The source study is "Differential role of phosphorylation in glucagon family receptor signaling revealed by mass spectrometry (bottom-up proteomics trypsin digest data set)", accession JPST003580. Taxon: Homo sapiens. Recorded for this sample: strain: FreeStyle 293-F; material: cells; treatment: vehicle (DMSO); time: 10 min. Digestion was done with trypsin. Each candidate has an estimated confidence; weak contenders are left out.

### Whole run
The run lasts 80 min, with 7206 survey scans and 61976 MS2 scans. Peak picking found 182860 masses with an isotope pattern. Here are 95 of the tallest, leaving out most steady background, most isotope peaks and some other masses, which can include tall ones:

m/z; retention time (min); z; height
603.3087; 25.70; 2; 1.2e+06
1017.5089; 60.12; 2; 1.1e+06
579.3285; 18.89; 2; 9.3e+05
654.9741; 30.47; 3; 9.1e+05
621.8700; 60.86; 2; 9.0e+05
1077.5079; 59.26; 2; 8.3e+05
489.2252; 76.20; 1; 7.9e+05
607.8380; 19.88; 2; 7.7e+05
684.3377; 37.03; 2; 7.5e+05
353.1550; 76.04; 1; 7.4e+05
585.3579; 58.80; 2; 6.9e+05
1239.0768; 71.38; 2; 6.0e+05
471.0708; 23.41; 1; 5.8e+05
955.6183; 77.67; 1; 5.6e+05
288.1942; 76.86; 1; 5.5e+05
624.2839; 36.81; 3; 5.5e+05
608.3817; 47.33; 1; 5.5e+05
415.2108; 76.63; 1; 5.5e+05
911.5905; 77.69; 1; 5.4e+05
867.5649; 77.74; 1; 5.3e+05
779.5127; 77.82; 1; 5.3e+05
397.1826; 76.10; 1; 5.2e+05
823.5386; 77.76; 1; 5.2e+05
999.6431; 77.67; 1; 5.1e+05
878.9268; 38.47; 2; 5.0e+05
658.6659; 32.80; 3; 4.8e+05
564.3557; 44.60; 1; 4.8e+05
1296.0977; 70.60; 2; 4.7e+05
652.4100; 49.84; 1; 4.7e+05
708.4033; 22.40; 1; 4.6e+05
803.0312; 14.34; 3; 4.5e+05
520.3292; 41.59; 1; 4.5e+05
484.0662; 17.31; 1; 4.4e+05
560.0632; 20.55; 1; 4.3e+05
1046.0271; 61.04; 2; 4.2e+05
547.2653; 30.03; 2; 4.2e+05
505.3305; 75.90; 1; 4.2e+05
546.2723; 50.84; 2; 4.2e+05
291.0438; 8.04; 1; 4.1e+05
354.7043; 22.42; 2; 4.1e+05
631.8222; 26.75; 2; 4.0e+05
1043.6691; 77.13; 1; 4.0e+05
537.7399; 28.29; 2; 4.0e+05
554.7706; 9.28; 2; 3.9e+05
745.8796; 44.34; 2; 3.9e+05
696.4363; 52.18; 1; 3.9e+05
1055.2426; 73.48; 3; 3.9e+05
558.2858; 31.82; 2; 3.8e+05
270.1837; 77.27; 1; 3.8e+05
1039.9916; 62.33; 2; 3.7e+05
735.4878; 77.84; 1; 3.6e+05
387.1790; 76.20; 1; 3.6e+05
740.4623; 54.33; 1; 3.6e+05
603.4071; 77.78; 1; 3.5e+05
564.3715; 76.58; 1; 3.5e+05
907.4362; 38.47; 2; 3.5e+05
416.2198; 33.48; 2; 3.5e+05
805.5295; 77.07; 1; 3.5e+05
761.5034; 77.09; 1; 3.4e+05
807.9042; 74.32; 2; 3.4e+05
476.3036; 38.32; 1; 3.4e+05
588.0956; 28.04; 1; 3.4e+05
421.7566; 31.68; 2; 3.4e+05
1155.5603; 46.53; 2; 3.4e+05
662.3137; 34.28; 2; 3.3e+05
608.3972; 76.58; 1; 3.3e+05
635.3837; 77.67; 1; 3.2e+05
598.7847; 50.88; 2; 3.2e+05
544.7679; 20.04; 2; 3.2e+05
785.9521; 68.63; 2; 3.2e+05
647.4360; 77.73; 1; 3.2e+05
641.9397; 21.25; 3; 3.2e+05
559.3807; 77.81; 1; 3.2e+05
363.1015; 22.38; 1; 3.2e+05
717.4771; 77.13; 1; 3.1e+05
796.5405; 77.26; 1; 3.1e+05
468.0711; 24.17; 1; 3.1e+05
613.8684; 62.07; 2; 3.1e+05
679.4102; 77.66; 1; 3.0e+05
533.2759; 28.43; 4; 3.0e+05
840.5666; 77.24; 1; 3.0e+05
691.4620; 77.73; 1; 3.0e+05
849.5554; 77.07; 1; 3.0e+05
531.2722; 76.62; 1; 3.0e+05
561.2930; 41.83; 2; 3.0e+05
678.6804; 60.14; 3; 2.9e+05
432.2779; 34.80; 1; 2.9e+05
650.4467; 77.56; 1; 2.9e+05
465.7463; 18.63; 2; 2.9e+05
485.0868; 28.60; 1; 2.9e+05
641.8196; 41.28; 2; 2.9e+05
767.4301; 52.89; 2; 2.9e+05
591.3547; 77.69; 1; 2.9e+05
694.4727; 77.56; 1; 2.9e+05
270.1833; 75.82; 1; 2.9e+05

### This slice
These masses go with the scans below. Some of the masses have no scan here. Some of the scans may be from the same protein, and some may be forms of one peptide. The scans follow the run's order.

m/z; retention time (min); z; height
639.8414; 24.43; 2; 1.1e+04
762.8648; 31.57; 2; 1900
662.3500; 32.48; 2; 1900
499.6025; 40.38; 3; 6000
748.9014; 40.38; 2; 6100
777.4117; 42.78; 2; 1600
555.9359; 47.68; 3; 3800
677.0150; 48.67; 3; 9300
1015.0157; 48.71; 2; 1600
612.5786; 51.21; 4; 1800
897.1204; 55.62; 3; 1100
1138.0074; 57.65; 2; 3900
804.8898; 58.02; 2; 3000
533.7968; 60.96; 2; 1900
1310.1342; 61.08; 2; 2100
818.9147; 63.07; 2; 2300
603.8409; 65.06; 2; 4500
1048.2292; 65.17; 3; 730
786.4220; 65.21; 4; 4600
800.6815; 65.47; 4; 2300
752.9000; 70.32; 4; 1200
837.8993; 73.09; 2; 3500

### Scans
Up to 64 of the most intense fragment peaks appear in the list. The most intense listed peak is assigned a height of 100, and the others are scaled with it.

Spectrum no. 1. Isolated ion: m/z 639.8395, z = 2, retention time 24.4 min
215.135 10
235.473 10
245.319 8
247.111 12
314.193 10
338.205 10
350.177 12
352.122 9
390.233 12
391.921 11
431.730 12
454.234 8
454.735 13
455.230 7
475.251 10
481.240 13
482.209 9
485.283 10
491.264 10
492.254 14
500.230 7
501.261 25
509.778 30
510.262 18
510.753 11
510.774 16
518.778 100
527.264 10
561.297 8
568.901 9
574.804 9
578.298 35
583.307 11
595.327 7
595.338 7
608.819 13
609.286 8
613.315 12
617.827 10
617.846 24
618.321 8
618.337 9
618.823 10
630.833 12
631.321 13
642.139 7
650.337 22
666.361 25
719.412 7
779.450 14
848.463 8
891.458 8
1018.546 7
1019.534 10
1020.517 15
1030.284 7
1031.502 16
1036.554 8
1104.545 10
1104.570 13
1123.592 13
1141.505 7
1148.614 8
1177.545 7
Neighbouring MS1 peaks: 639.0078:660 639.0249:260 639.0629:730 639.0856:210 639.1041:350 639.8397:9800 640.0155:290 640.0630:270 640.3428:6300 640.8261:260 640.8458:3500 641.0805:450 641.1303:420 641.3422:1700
Likeliest peptide: no confident match

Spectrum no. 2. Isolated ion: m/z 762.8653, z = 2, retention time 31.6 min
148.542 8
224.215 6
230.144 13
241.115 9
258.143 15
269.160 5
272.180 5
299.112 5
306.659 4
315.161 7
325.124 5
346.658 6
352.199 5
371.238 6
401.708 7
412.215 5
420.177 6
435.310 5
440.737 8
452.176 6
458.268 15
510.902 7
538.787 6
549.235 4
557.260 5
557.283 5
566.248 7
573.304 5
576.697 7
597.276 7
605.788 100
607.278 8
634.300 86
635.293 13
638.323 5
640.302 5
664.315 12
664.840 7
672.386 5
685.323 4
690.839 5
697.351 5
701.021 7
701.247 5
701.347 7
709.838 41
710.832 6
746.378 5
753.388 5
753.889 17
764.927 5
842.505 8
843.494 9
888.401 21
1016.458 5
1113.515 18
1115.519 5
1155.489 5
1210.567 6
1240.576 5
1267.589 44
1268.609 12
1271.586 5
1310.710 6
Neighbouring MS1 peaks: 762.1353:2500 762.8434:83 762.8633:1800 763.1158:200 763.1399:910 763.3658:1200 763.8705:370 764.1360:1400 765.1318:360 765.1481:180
Likeliest peptide: (cam)-SLGPPQGEEDSVPR
How sure: tentative
Could also be: n/a
Fragment annotation:
  605.788 y11(2+)
  634.300 y12(2+)
  1267.589 y12
  888.401 y8
  1113.515 y10
  258.143 b2
  458.268 y4
  315.161 b3
  597.276 y11-NH3(2+)
  1210.567 y11
  371.238 y3
  573.304 y5
  557.260 y10(2+)
  412.215 b4
  690.839 y13(2+)
  1016.458 y9

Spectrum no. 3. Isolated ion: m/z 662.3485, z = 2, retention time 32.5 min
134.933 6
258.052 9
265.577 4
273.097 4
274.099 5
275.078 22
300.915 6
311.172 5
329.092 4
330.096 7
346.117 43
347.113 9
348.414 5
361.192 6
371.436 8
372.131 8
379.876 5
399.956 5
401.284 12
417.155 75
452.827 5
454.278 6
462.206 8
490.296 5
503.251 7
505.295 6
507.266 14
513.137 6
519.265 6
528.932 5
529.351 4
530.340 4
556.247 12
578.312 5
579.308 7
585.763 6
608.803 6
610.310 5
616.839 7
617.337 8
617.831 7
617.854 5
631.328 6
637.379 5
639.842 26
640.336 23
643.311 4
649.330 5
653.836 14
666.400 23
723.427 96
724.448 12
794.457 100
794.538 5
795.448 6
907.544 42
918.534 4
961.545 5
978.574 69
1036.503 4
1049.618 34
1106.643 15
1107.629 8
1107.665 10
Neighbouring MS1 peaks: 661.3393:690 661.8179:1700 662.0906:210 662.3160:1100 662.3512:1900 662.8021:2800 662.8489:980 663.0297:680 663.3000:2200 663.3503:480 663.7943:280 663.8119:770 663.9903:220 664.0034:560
Likeliest peptide: (cam)-C(cam)GAALAGHQLIR
How sure: fairly confident
Could also be: n/a
Fragment annotation:
  794.457 y7
  723.427 y6
  417.155 b4
  978.574 y9
  346.117 b3
  907.544 y8
  1049.618 y10
  666.400 y5
  275.078 b2
  1106.643 y11
  653.836 parent-NH3(2+)
  401.284 y3
  462.206 b9(2+)
  454.278 y8(2+)
  961.545 y9-NH3
  529.351 y4
  1036.503 b10

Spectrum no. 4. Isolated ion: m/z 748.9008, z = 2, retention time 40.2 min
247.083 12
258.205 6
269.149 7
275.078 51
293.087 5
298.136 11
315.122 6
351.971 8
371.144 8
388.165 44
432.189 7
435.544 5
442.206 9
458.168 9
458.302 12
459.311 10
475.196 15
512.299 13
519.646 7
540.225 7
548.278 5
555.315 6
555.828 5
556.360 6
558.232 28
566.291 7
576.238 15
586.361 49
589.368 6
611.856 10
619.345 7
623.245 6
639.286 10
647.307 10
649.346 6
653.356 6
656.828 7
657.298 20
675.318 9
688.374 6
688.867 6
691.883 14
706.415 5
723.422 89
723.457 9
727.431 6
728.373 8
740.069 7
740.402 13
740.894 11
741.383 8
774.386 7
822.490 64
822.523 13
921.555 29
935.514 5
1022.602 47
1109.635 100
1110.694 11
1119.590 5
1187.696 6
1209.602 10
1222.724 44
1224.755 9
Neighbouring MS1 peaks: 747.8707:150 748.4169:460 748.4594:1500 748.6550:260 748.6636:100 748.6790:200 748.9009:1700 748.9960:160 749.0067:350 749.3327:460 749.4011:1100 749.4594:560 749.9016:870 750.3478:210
Likeliest peptide: NC(cam)ISTVVHQGLIR
How sure: confident
Could also be: n/a
Fragment annotation:
  1109.635 y10
  723.422 y6
  822.490 y7
  275.078 b2
  586.361 y5
  1022.602 y9
  388.165 b3
  1222.724 y11
  921.555 y8
  558.232 b5-H2O
  657.298 b6-H2O
  475.196 b4
  576.238 b5
  691.883 y12(2+)
  740.402 parent-NH3(2+)
  247.083 a2
  458.302 y4
  611.856 y11(2+)
  1209.602 b11
  458.168 b4-NH3
  675.318 b6
  371.144 b3-NH3
  774.386 b7
  555.315 y10(2+)

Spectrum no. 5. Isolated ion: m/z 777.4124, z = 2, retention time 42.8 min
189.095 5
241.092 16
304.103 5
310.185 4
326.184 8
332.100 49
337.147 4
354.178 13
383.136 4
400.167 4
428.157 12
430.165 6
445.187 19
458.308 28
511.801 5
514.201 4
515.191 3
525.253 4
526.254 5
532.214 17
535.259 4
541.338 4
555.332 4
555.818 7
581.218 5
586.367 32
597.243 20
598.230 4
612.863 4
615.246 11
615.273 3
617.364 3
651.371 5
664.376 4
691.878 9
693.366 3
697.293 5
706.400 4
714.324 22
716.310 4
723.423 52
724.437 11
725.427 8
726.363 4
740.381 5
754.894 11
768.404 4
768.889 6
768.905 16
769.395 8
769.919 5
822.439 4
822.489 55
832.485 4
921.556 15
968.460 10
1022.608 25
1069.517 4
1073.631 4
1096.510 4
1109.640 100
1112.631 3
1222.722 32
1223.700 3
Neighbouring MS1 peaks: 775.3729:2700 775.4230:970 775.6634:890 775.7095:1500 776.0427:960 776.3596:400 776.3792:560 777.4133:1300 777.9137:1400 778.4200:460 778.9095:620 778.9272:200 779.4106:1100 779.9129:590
Compared with scan 4, this peptide measures about 57.02 Da heavier. The peaks in common include scan 4's y5, y6, y7, y8, y9, y10, y11 and y12(2+). Moved by the same mass: that scan's b2 to 332.100, b3 to 445.187, b4 to 532.214.
Likeliest peptide: (cam)-NC(cam)ISTVVHQGLIR
How sure: fairly confident
Could also be: n/a
Fragment annotation:
  1109.640 y10
  822.489 y7
  723.423 y6
  332.100 b2
  1222.722 y11
  586.367 y5
  458.308 y4
  1022.608 y9
  714.324 b6-H2O
  445.187 b3
  532.214 b4
  768.905 parent-NH3(2+)
  921.556 y8
  428.157 b3-NH3
  615.246 b5-H2O
  968.460 b8
  691.878 y12(2+)
  511.801 y9(2+)
  304.103 a2
  1096.510 b9
  555.332 y10(2+)
  706.400 y6-NH3
  514.201 b4-H2O
  768.404 parent-H2O(2+)
  515.191 b4-NH3

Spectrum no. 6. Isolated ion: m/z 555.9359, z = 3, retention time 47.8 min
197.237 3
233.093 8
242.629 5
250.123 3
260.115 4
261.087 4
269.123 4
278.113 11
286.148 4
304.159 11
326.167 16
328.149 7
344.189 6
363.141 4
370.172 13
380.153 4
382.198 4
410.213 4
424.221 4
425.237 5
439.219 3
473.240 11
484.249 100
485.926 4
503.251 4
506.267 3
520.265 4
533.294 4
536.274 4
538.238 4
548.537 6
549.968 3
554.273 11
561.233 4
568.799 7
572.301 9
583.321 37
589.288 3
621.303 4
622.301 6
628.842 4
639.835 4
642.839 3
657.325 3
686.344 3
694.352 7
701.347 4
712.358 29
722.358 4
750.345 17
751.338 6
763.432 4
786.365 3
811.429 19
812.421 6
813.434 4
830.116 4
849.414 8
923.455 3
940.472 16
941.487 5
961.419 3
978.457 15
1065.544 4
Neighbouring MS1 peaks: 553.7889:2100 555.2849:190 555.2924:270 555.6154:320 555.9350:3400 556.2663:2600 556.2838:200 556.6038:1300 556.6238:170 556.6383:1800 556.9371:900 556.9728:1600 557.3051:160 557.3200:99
Likeliest peptide: YNFPVEVEVPM(cam)ER
How sure: leaning
Could also be: n/a
Fragment annotation:
  750.345 b6
  978.457 b8
  304.159 y2
  278.113 b2
  849.414 b7
  261.087 b2-NH3
  286.148 y2-H2O
  621.303 b5

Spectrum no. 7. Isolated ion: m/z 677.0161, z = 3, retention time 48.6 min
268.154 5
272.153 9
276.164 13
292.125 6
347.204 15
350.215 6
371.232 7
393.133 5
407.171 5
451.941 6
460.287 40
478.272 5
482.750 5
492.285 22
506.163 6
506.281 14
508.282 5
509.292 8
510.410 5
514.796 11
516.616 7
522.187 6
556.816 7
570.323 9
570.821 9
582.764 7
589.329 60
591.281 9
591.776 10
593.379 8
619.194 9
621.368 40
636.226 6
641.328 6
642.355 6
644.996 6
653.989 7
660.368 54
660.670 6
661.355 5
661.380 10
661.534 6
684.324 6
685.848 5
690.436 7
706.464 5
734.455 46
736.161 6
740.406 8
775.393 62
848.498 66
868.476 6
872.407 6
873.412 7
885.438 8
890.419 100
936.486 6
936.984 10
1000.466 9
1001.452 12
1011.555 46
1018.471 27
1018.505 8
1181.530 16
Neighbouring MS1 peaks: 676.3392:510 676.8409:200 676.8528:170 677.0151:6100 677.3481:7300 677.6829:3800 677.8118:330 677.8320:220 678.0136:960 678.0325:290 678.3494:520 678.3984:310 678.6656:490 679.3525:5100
Likeliest peptide: SAIVHLINYQDDAELATR
How sure: confident
Could also be: n/a
Fragment annotation:
  890.419 y8
  848.498 b8
  775.393 y7
  589.329 y5
  660.368 y6
  1011.555 b9
  734.455 b7
  621.368 b6
  460.287 y4
  1018.471 y9
  1181.530 y10
  347.204 y3
  506.281 b9(2+)
  276.164 y2
  1001.452 y9-NH3
  570.821 b10(2+)+i
  1000.466 y9-H2O
  591.281 y10(2+)
  570.323 b10(2+)
  593.379 a6
  582.764 y10-NH3(2+)
  371.232 b4
  642.355 y6-H2O
  872.407 y8-H2O
  350.215 internal IVH
  706.464 a7
  508.282 b5

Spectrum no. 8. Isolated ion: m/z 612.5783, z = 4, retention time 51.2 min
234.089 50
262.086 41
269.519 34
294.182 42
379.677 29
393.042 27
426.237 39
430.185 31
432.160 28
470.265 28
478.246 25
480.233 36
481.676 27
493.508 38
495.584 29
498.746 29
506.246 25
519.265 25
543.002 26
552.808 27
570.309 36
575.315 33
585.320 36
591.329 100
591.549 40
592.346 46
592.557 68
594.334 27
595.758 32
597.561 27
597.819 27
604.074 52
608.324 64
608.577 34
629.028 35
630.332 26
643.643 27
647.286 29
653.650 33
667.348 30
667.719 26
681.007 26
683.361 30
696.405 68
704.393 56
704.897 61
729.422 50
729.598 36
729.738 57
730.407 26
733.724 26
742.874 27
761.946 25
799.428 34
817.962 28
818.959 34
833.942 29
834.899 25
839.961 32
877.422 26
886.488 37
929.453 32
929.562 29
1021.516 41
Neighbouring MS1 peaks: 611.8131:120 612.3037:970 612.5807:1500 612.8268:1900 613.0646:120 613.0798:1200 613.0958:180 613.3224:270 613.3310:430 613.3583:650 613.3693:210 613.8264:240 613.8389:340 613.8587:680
Likeliest peptide: C(cam)TTSILHNLSHHREGLLAIFK
How sure: fairly confident
Could also be: n/a
Fragment annotation:
  591.329 y15(3+)
  608.324 parent-NH3(4+)
  704.897 y12(2+)+i
  704.393 y12(2+)
  729.422 y19(3+)
  234.089 a2
  592.346 y10(2+)
  294.182 y2
  262.086 b2
  886.488 y15(2+)
  480.233 internal HREG
  629.028 y16(3+)
  608.577 parent-NH3(4+)+i
  817.962 y14(2+)
  432.160 b4-H2O
  681.007 b18(3+)
  834.899 b14-H2O(2+)

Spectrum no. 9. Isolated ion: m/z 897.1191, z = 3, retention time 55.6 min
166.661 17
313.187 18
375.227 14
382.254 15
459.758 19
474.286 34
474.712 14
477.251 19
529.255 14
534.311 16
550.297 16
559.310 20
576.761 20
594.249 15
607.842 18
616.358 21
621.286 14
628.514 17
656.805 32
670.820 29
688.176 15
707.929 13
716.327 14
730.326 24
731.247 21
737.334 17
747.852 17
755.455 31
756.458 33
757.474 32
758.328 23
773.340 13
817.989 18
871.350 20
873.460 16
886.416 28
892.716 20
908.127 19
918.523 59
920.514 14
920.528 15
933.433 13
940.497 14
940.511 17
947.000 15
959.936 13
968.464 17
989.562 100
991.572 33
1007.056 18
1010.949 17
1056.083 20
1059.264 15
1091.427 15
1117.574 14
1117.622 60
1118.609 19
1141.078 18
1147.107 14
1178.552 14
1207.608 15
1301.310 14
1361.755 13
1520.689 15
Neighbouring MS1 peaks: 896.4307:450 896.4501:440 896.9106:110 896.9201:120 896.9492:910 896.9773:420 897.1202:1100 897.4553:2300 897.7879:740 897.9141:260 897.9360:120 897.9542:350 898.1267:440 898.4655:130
Likeliest peptide: (cam)-KEEENASVIDSAELQAYPALVVEK
How sure: doubtful
Could also be: n/a
Fragment annotation:
  989.562 y9
  1117.622 y10
  918.523 y8
  474.286 y4
  656.805 b12-H2O(2+)
  755.455 y7
  886.416 b16(2+)
  730.326 b13(2+)
  758.328 b6
  559.310 y10(2+)
  459.758 y8(2+)
  313.187 internal LQA
  550.297 y10-H2O(2+)
  873.460 y16(2+)
  1207.608 b22(2+)
  375.227 y3
  529.255 b9(2+)
  621.286 b11-H2O(2+)

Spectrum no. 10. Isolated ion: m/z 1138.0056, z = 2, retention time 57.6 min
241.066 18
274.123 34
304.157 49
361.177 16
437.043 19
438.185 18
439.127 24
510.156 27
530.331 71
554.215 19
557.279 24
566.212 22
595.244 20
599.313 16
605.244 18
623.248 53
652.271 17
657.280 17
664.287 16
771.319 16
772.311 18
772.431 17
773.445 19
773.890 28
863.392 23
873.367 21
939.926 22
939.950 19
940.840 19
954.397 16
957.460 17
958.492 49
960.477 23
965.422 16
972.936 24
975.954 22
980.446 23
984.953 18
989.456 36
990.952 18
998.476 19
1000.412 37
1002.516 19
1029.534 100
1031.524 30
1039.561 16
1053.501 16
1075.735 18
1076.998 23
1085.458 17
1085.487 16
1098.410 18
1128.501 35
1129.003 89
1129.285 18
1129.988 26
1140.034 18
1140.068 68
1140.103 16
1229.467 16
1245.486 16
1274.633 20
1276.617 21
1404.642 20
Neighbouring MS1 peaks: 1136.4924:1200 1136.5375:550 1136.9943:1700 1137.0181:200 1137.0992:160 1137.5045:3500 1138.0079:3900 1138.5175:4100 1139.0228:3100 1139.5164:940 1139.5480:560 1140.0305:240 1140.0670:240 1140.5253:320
Likeliest peptide: LC(cam)YDAFTENMAGENQLLER with an M+1 precursor
How sure: tentative
Could also be: LC(cam)YDAFTEN(deam)MAGENQLLER - doubtful
Deamidation and a 13C precursor both add about 1 Da.
Fragment annotation, taking the likeliest candidate:
  1029.534 y9
  1129.003 parent-NH3(2+)
  530.331 y4
  623.248 b5
  958.492 y8
  304.157 y2
  1000.412 b8
  1128.501 parent-H2O(2+)
  274.123 b2
  439.127 internal C(cam)YD
  1274.633 y11
  605.244 b5-H2O
  772.431 y6
  1245.486 b10

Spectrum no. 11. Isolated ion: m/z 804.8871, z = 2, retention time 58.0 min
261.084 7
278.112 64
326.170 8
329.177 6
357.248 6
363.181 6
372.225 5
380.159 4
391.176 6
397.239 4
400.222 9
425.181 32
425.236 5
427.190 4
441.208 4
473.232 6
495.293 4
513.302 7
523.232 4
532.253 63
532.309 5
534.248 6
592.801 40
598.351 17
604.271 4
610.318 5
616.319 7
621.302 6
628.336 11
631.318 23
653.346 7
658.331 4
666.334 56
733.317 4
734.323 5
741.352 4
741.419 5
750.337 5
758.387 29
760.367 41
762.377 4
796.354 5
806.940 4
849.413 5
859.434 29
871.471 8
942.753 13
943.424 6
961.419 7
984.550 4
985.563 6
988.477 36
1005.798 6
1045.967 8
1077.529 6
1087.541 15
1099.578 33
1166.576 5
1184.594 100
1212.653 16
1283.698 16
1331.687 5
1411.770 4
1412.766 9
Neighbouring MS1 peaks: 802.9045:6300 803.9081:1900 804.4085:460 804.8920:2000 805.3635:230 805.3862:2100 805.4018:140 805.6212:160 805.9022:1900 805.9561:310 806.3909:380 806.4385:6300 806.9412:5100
Likeliest peptide: YNFPVEVEVPMER
How sure: confident
Could also be: n/a
Fragment annotation:
  1184.594 y10
  278.112 b2
  532.253 y4
  666.334 y11(2+)
  760.367 y6
  592.801 y10(2+)
  988.477 y8
  425.181 b3
  859.434 y7
  631.318 y5
  1087.541 y9
  326.170 internal PVE
  961.419 b8-NH3
  261.084 b2-NH3
  653.346 internal PVEVEV
  621.302 b5
  1077.529 b9
  750.337 b6
  1166.576 y10-H2O
  425.236 internal PVEV
  849.413 b7
  733.317 b6-NH3
  604.271 b5-NH3

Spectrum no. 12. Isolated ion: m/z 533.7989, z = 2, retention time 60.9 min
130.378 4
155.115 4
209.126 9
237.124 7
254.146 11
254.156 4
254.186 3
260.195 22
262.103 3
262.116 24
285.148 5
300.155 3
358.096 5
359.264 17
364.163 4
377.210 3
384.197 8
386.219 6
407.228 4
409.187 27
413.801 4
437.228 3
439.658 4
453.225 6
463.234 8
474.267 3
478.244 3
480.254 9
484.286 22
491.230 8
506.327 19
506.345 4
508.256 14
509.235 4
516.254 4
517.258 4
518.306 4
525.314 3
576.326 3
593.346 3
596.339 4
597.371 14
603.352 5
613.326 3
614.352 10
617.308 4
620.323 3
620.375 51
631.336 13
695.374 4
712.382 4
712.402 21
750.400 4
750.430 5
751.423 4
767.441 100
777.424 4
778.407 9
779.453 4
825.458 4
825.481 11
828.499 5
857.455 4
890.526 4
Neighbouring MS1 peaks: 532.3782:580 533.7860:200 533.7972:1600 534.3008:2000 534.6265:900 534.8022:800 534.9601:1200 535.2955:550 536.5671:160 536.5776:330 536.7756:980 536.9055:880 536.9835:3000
Likeliest peptide: (cam)-EIFNFVLK
How sure: leaning
Could also be: n/a
Fragment annotation:
  767.441 y6
  620.375 y5
  409.187 internal FNF
  260.195 y2
  506.327 y4
  359.264 y3
  508.256 internal FNFV
  603.352 y5-NH3
  474.267 internal NFVL
  300.155 b2

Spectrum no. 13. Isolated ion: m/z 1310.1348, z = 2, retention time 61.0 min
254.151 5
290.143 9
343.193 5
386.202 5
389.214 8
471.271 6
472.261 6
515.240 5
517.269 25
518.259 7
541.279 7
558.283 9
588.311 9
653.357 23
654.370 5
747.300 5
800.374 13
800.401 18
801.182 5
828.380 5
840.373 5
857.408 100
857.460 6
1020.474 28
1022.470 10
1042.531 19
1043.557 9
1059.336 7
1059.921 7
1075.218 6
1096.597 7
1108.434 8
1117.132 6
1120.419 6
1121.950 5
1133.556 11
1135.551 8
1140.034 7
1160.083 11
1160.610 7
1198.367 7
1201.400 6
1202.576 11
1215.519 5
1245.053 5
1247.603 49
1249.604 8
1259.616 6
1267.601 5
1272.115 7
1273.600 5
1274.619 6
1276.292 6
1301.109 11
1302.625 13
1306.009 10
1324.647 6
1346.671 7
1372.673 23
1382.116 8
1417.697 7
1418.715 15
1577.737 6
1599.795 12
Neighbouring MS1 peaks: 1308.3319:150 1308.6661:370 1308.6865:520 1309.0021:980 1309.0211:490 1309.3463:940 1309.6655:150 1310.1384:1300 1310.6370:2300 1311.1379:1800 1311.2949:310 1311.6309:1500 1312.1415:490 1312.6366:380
Likeliest peptide: (cam)-ITAQSIEELC(cam)AVNLYGPDAQVDR
How sure: leaning
Could also be: n/a
Fragment annotation:
  857.408 y8
  1247.603 y11
  1020.474 y9
  517.269 y4
  653.357 b6-H2O
  1372.673 b12
  1042.531 b9
  800.401 b7
  1599.795 b14
  1301.109 parent-H2O(2+)
  1202.576 b10
  1133.556 y10
  558.283 b5
  588.311 y5
  290.143 y2
  389.214 y3
  1346.671 y12
  1417.697 y13
  1577.737 y14
  1273.600 b11
  343.193 b3
  840.373 y8-NH3
  254.151 b2-H2O

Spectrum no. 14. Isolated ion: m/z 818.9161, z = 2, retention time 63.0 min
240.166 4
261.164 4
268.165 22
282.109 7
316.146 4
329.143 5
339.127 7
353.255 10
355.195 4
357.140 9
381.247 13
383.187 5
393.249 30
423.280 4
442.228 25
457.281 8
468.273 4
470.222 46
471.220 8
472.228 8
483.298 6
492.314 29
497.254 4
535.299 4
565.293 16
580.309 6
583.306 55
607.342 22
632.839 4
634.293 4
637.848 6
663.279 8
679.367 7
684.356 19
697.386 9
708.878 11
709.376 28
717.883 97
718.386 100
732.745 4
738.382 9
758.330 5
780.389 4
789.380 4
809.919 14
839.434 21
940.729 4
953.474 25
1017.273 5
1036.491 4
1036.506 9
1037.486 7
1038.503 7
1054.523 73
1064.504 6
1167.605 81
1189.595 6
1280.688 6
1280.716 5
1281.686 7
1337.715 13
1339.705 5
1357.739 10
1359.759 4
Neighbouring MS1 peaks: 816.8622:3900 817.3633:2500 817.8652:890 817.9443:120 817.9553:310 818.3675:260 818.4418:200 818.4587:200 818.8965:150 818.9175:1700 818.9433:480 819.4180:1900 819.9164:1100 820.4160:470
Likeliest peptide: SDPGLLTNTMDVFVK
How sure: confident
Could also be: n/a
Fragment annotation:
  718.386 y13(2+)+i
  717.883 y13(2+)
  1167.605 y10
  1054.523 y9
  583.306 b6
  470.222 b5
  393.249 y3
  492.314 y4
  709.376 y13-NH3(2+)
  953.474 y8
  442.228 a5
  268.165 internal PGL
  607.342 y5
  839.434 y7
  684.356 b7
  565.293 b6-H2O
  381.247 internal PGLL
  1337.715 y12
  708.878 y13-H2O(2+)
  357.140 b4
  738.382 y6
  1036.506 y9-H2O
  1281.686 y11+i
  1037.486 y9-NH3
  282.109 b3-H2O
  339.127 b4-H2O
  1280.688 y11
  329.143 a4
  780.389 b8-H2O

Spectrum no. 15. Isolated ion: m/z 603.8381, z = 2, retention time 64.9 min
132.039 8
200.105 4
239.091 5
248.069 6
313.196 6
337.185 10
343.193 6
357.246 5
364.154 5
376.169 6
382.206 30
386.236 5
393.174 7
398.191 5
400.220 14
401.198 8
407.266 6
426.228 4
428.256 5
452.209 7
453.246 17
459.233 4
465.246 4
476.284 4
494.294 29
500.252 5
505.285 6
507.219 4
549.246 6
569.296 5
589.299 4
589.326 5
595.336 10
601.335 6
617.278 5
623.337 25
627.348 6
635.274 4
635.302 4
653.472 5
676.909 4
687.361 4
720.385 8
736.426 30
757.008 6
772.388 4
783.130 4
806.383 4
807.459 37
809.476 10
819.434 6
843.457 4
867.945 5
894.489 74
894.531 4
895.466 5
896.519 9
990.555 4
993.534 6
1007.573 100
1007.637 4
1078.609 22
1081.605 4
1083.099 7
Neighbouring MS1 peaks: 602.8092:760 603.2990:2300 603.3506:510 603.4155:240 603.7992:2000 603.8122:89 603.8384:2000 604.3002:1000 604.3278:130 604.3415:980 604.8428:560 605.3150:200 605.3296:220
Likeliest peptide: (cam)-AALSALESFLK
How sure: fairly confident
Could also be: n/a
Fragment annotation:
  1007.573 y9
  894.489 y8
  807.459 y7
  382.206 b4-H2O
  736.426 y6
  494.294 y4
  623.337 y5
  1078.609 y10
  453.246 b5-H2O
  400.220 b4
  401.198 internal SALE
  407.266 y3
  990.555 y9-NH3
  476.284 y4-H2O
  200.105 b2

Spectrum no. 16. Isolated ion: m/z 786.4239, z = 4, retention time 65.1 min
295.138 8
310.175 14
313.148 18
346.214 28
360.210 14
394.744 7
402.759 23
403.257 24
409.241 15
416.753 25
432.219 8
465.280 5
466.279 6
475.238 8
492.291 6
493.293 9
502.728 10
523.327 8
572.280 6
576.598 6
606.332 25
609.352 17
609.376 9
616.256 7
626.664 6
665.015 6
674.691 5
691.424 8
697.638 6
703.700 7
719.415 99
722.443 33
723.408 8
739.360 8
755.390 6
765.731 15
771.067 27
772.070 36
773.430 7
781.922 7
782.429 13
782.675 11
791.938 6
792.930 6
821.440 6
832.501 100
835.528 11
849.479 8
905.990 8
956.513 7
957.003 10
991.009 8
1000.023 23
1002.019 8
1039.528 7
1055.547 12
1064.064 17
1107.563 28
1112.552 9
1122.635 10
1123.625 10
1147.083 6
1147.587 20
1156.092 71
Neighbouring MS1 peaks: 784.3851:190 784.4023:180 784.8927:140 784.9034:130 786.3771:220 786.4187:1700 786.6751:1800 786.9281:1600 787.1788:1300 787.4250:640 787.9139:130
Likeliest peptide: AGLLHNILPSQSTDLHHSVGTELLSLVYK
How sure: confident
Could also be: n/a
Fragment annotation:
  832.501 b8
  719.415 b7
  1156.092 y21(2+)
  722.443 y6
  1107.563 y20(2+)
  771.067 y21(3+)
  606.332 b6
  416.753 b8(2+)
  1000.023 y18(2+)
  1147.587 y21-NH3(2+)
  313.148 internal PSQ
  609.352 y5
  1064.064 y19(2+)
  409.241 y3
  360.210 b7(2+)
  310.175 y2
  1055.547 y19-NH3(2+)
  835.528 y7
  1122.635 y10
  691.424 a7
  905.990 y16(2+)
  1002.019 b19-H2O(2+)
  475.238 internal LHHS
  723.408 y13(2+)
  295.138 internal PSQ-H2O
  991.009 y18-H2O(2+)
  781.922 parent-H2O(4+)
  956.513 y17(2+)
  616.256 internal PSQSTD
  1039.528 b20(2+)
  1147.083 y21-H2O(2+)
  492.291 b5
  791.938 y14(2+)
  465.280 b9(2+)

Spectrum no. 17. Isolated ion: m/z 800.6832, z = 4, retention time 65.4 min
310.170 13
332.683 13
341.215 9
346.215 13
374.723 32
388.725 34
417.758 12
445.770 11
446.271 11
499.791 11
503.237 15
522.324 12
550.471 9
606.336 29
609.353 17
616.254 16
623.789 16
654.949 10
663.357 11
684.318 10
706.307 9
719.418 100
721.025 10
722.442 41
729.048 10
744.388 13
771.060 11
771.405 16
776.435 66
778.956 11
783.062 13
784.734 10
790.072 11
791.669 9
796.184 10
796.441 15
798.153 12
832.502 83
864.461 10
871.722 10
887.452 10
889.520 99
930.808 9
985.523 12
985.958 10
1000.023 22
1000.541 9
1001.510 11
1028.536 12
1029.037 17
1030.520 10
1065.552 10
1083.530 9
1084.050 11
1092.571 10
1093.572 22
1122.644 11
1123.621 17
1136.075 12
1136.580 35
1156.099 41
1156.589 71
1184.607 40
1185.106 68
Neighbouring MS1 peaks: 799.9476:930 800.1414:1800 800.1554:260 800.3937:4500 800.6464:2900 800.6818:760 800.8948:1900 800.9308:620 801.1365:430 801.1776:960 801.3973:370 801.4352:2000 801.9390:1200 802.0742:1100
Likeliest peptide: AGLLHNILPSQSTDLH(cam)HSVGTELLSLVYK
How sure: doubtful
Could also be: AGLLHNILPSQSTDLHH(cam)SVGTELLSLVYK - doubtful
Localization is not certain.
Fragment annotation, taking the likeliest candidate:
  719.418 b7
  832.502 b8
  1185.106 y21(2+)+i
  722.442 y6
  1184.607 y21(2+)
  606.336 b6
  1029.037 y18(2+)+i
  609.353 y5
  616.254 internal PSQSTD
  796.441 parent-NH3(4+)
  310.170 y2
  522.324 y4
  1028.536 y18(2+)
  1136.075 y20(2+)
  790.072 y21(3+)
  499.791 b10-H2O(2+)
  1122.644 y10
  1084.050 y19-NH3(2+)
  796.184 parent-H2O(4+)
  1030.520 b19-H2O(2+)
  1092.571 y19(2+)
  864.461 b24(3+)
  341.215 internal NIL

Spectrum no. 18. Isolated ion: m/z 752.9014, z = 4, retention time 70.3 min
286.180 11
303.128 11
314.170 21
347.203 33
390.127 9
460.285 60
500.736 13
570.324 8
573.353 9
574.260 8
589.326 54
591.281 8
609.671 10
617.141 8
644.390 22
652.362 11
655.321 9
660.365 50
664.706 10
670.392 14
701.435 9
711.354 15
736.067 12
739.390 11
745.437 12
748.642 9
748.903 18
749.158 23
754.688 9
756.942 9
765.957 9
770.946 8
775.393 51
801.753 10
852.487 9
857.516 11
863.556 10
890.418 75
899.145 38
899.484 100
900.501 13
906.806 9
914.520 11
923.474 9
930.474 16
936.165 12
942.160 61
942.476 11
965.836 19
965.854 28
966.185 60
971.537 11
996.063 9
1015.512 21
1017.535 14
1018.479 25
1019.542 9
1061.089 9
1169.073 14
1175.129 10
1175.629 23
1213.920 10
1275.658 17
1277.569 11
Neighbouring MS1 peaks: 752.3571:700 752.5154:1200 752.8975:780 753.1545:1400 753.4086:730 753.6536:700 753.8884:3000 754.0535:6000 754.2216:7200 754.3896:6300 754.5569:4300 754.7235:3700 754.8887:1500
Compared with scan 7, the neutral mass is about 979.55 Da heavier. Recurring here: scan 7's y3, y4, y5, y6, y7, y8, y9 and y10(2+). Shifted by that mass, divided by the ion's charge: scan 7's b9(2+) to 996.063 (b18(2+) here).
Likeliest peptide: LAEPSQLLKSAIVHLINYQDDAELATR
How sure: confident
Could also be: n/a
Fragment annotation:
  899.484 y24(3+)+i
  890.418 y8
  942.160 y25(3+)
  460.285 y4
  966.185 y26(3+)+i
  589.326 y5
  775.393 y7
  660.365 y6
  899.145 y24(3+)
  347.203 y3
  965.854 y26(3+)
  1018.479 y9
  1175.629 b21(2+)+i
  314.170 b3
  500.736 y9-H2O(2+)
  1277.569 y11-H2O
  286.180 a3
  739.390 b7
  857.516 b16(2+)
  1175.129 b21(2+)
  996.063 b18(2+)
  748.642 parent-NH3(4+)
  852.487 b8
  591.281 y10(2+)

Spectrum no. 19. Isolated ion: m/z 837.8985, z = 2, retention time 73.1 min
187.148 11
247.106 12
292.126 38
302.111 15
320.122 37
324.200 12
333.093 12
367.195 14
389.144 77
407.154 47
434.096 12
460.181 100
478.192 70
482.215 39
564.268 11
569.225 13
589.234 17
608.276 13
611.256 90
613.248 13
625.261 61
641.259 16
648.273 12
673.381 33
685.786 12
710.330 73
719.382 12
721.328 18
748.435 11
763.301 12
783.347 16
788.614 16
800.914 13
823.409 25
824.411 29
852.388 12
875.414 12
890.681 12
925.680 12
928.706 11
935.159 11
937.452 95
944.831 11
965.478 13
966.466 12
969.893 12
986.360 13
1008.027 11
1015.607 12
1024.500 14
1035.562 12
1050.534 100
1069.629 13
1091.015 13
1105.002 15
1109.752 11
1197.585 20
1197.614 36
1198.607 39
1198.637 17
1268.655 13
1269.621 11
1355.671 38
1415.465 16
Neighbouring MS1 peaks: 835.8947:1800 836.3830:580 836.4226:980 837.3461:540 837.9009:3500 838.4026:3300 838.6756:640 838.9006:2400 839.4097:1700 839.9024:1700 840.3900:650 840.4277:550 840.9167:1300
Likeliest peptide: (cam)-DFSAFINLVEFC(cam)R
How sure: leaning
Could also be: n/a
Fragment annotation:
  460.181 b4-H2O
  1050.534 y8
  937.452 y7
  611.256 y4
  389.144 b3-H2O
  710.330 y5
  478.192 b4
  625.261 b5
  407.154 b3
  1198.607 y9+i
  482.215 y3
  292.126 a2
  1355.671 y11
  320.122 b2
  1197.614 y9
  823.409 y6
  302.111 b2-H2O
  1268.655 y10
  965.478 b8
  852.388 b7

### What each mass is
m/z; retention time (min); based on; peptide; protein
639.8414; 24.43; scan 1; not assigned; -
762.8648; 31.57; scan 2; (cam)-SLGPPQGEEDSVPR (uncertain); PRKDC, if the peptide is right
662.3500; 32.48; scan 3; (cam)-C(cam)GAALAGHQLIR; PRKDC
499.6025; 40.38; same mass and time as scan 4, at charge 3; NC(cam)ISTVVHQGLIR; PRKDC
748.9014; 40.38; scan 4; NC(cam)ISTVVHQGLIR; PRKDC
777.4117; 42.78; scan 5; (cam)-NC(cam)ISTVVHQGLIR; PRKDC
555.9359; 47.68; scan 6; YNFPVEVEVPM(cam)ER (uncertain); PRKDC, if the peptide is right
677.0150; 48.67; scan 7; SAIVHLINYQDDAELATR; JUP
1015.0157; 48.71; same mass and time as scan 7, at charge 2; SAIVHLINYQDDAELATR; JUP
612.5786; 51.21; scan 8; C(cam)TTSILHNLSHHREGLLAIFK; JUP
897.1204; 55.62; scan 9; (cam)-KEEENASVIDSAELQAYPALVVEK (only a guess); PRKDC, if the peptide is right
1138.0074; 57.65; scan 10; LC(cam)YDAFTENMAGENQLLER with an M+1 precursor (uncertain); PRKDC, if the peptide is right
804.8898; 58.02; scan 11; YNFPVEVEVPMER; PRKDC
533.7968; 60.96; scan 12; (cam)-EIFNFVLK (uncertain); PRKDC, if the peptide is right
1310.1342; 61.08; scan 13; (cam)-ITAQSIEELC(cam)AVNLYGPDAQVDR (uncertain); PRKDC, if the peptide is right
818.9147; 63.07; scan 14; SDPGLLTNTMDVFVK; PRKDC
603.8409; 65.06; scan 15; (cam)-AALSALESFLK; PRKDC
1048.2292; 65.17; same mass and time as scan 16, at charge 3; AGLLHNILPSQSTDLHHSVGTELLSLVYK; PRKDC
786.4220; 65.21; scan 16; AGLLHNILPSQSTDLHHSVGTELLSLVYK; PRKDC
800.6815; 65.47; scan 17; AGLLHNILPSQSTDLH(cam)HSVGTELLSLVYK (only a guess); PRKDC, if the peptide is right
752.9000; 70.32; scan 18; LAEPSQLLKSAIVHLINYQDDAELATR; JUP
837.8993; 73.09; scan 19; (cam)-DFSAFINLVEFC(cam)R (uncertain); PRKDC, if the peptide is right

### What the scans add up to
- Scans 3, 4, 5, 11, 14, 15 and 16: 6 peptides of DNA-dependent protein kinase catalytic subunit (PRKDC, P78527). These scans cover residues 25-36, 311-321, 477-489, 1461-1489, 1988-2000 and 3993-4007 of its 4128 residues. Scans 2, 6, 9, 10, 12, 13, 17 and 19 may belong here too.
- Scans 7, 8 and 18: 3 peptides of Junction plakoglobin (JUP, P14923). These scans cover residues 116-142 and 204-224 of its 745 residues.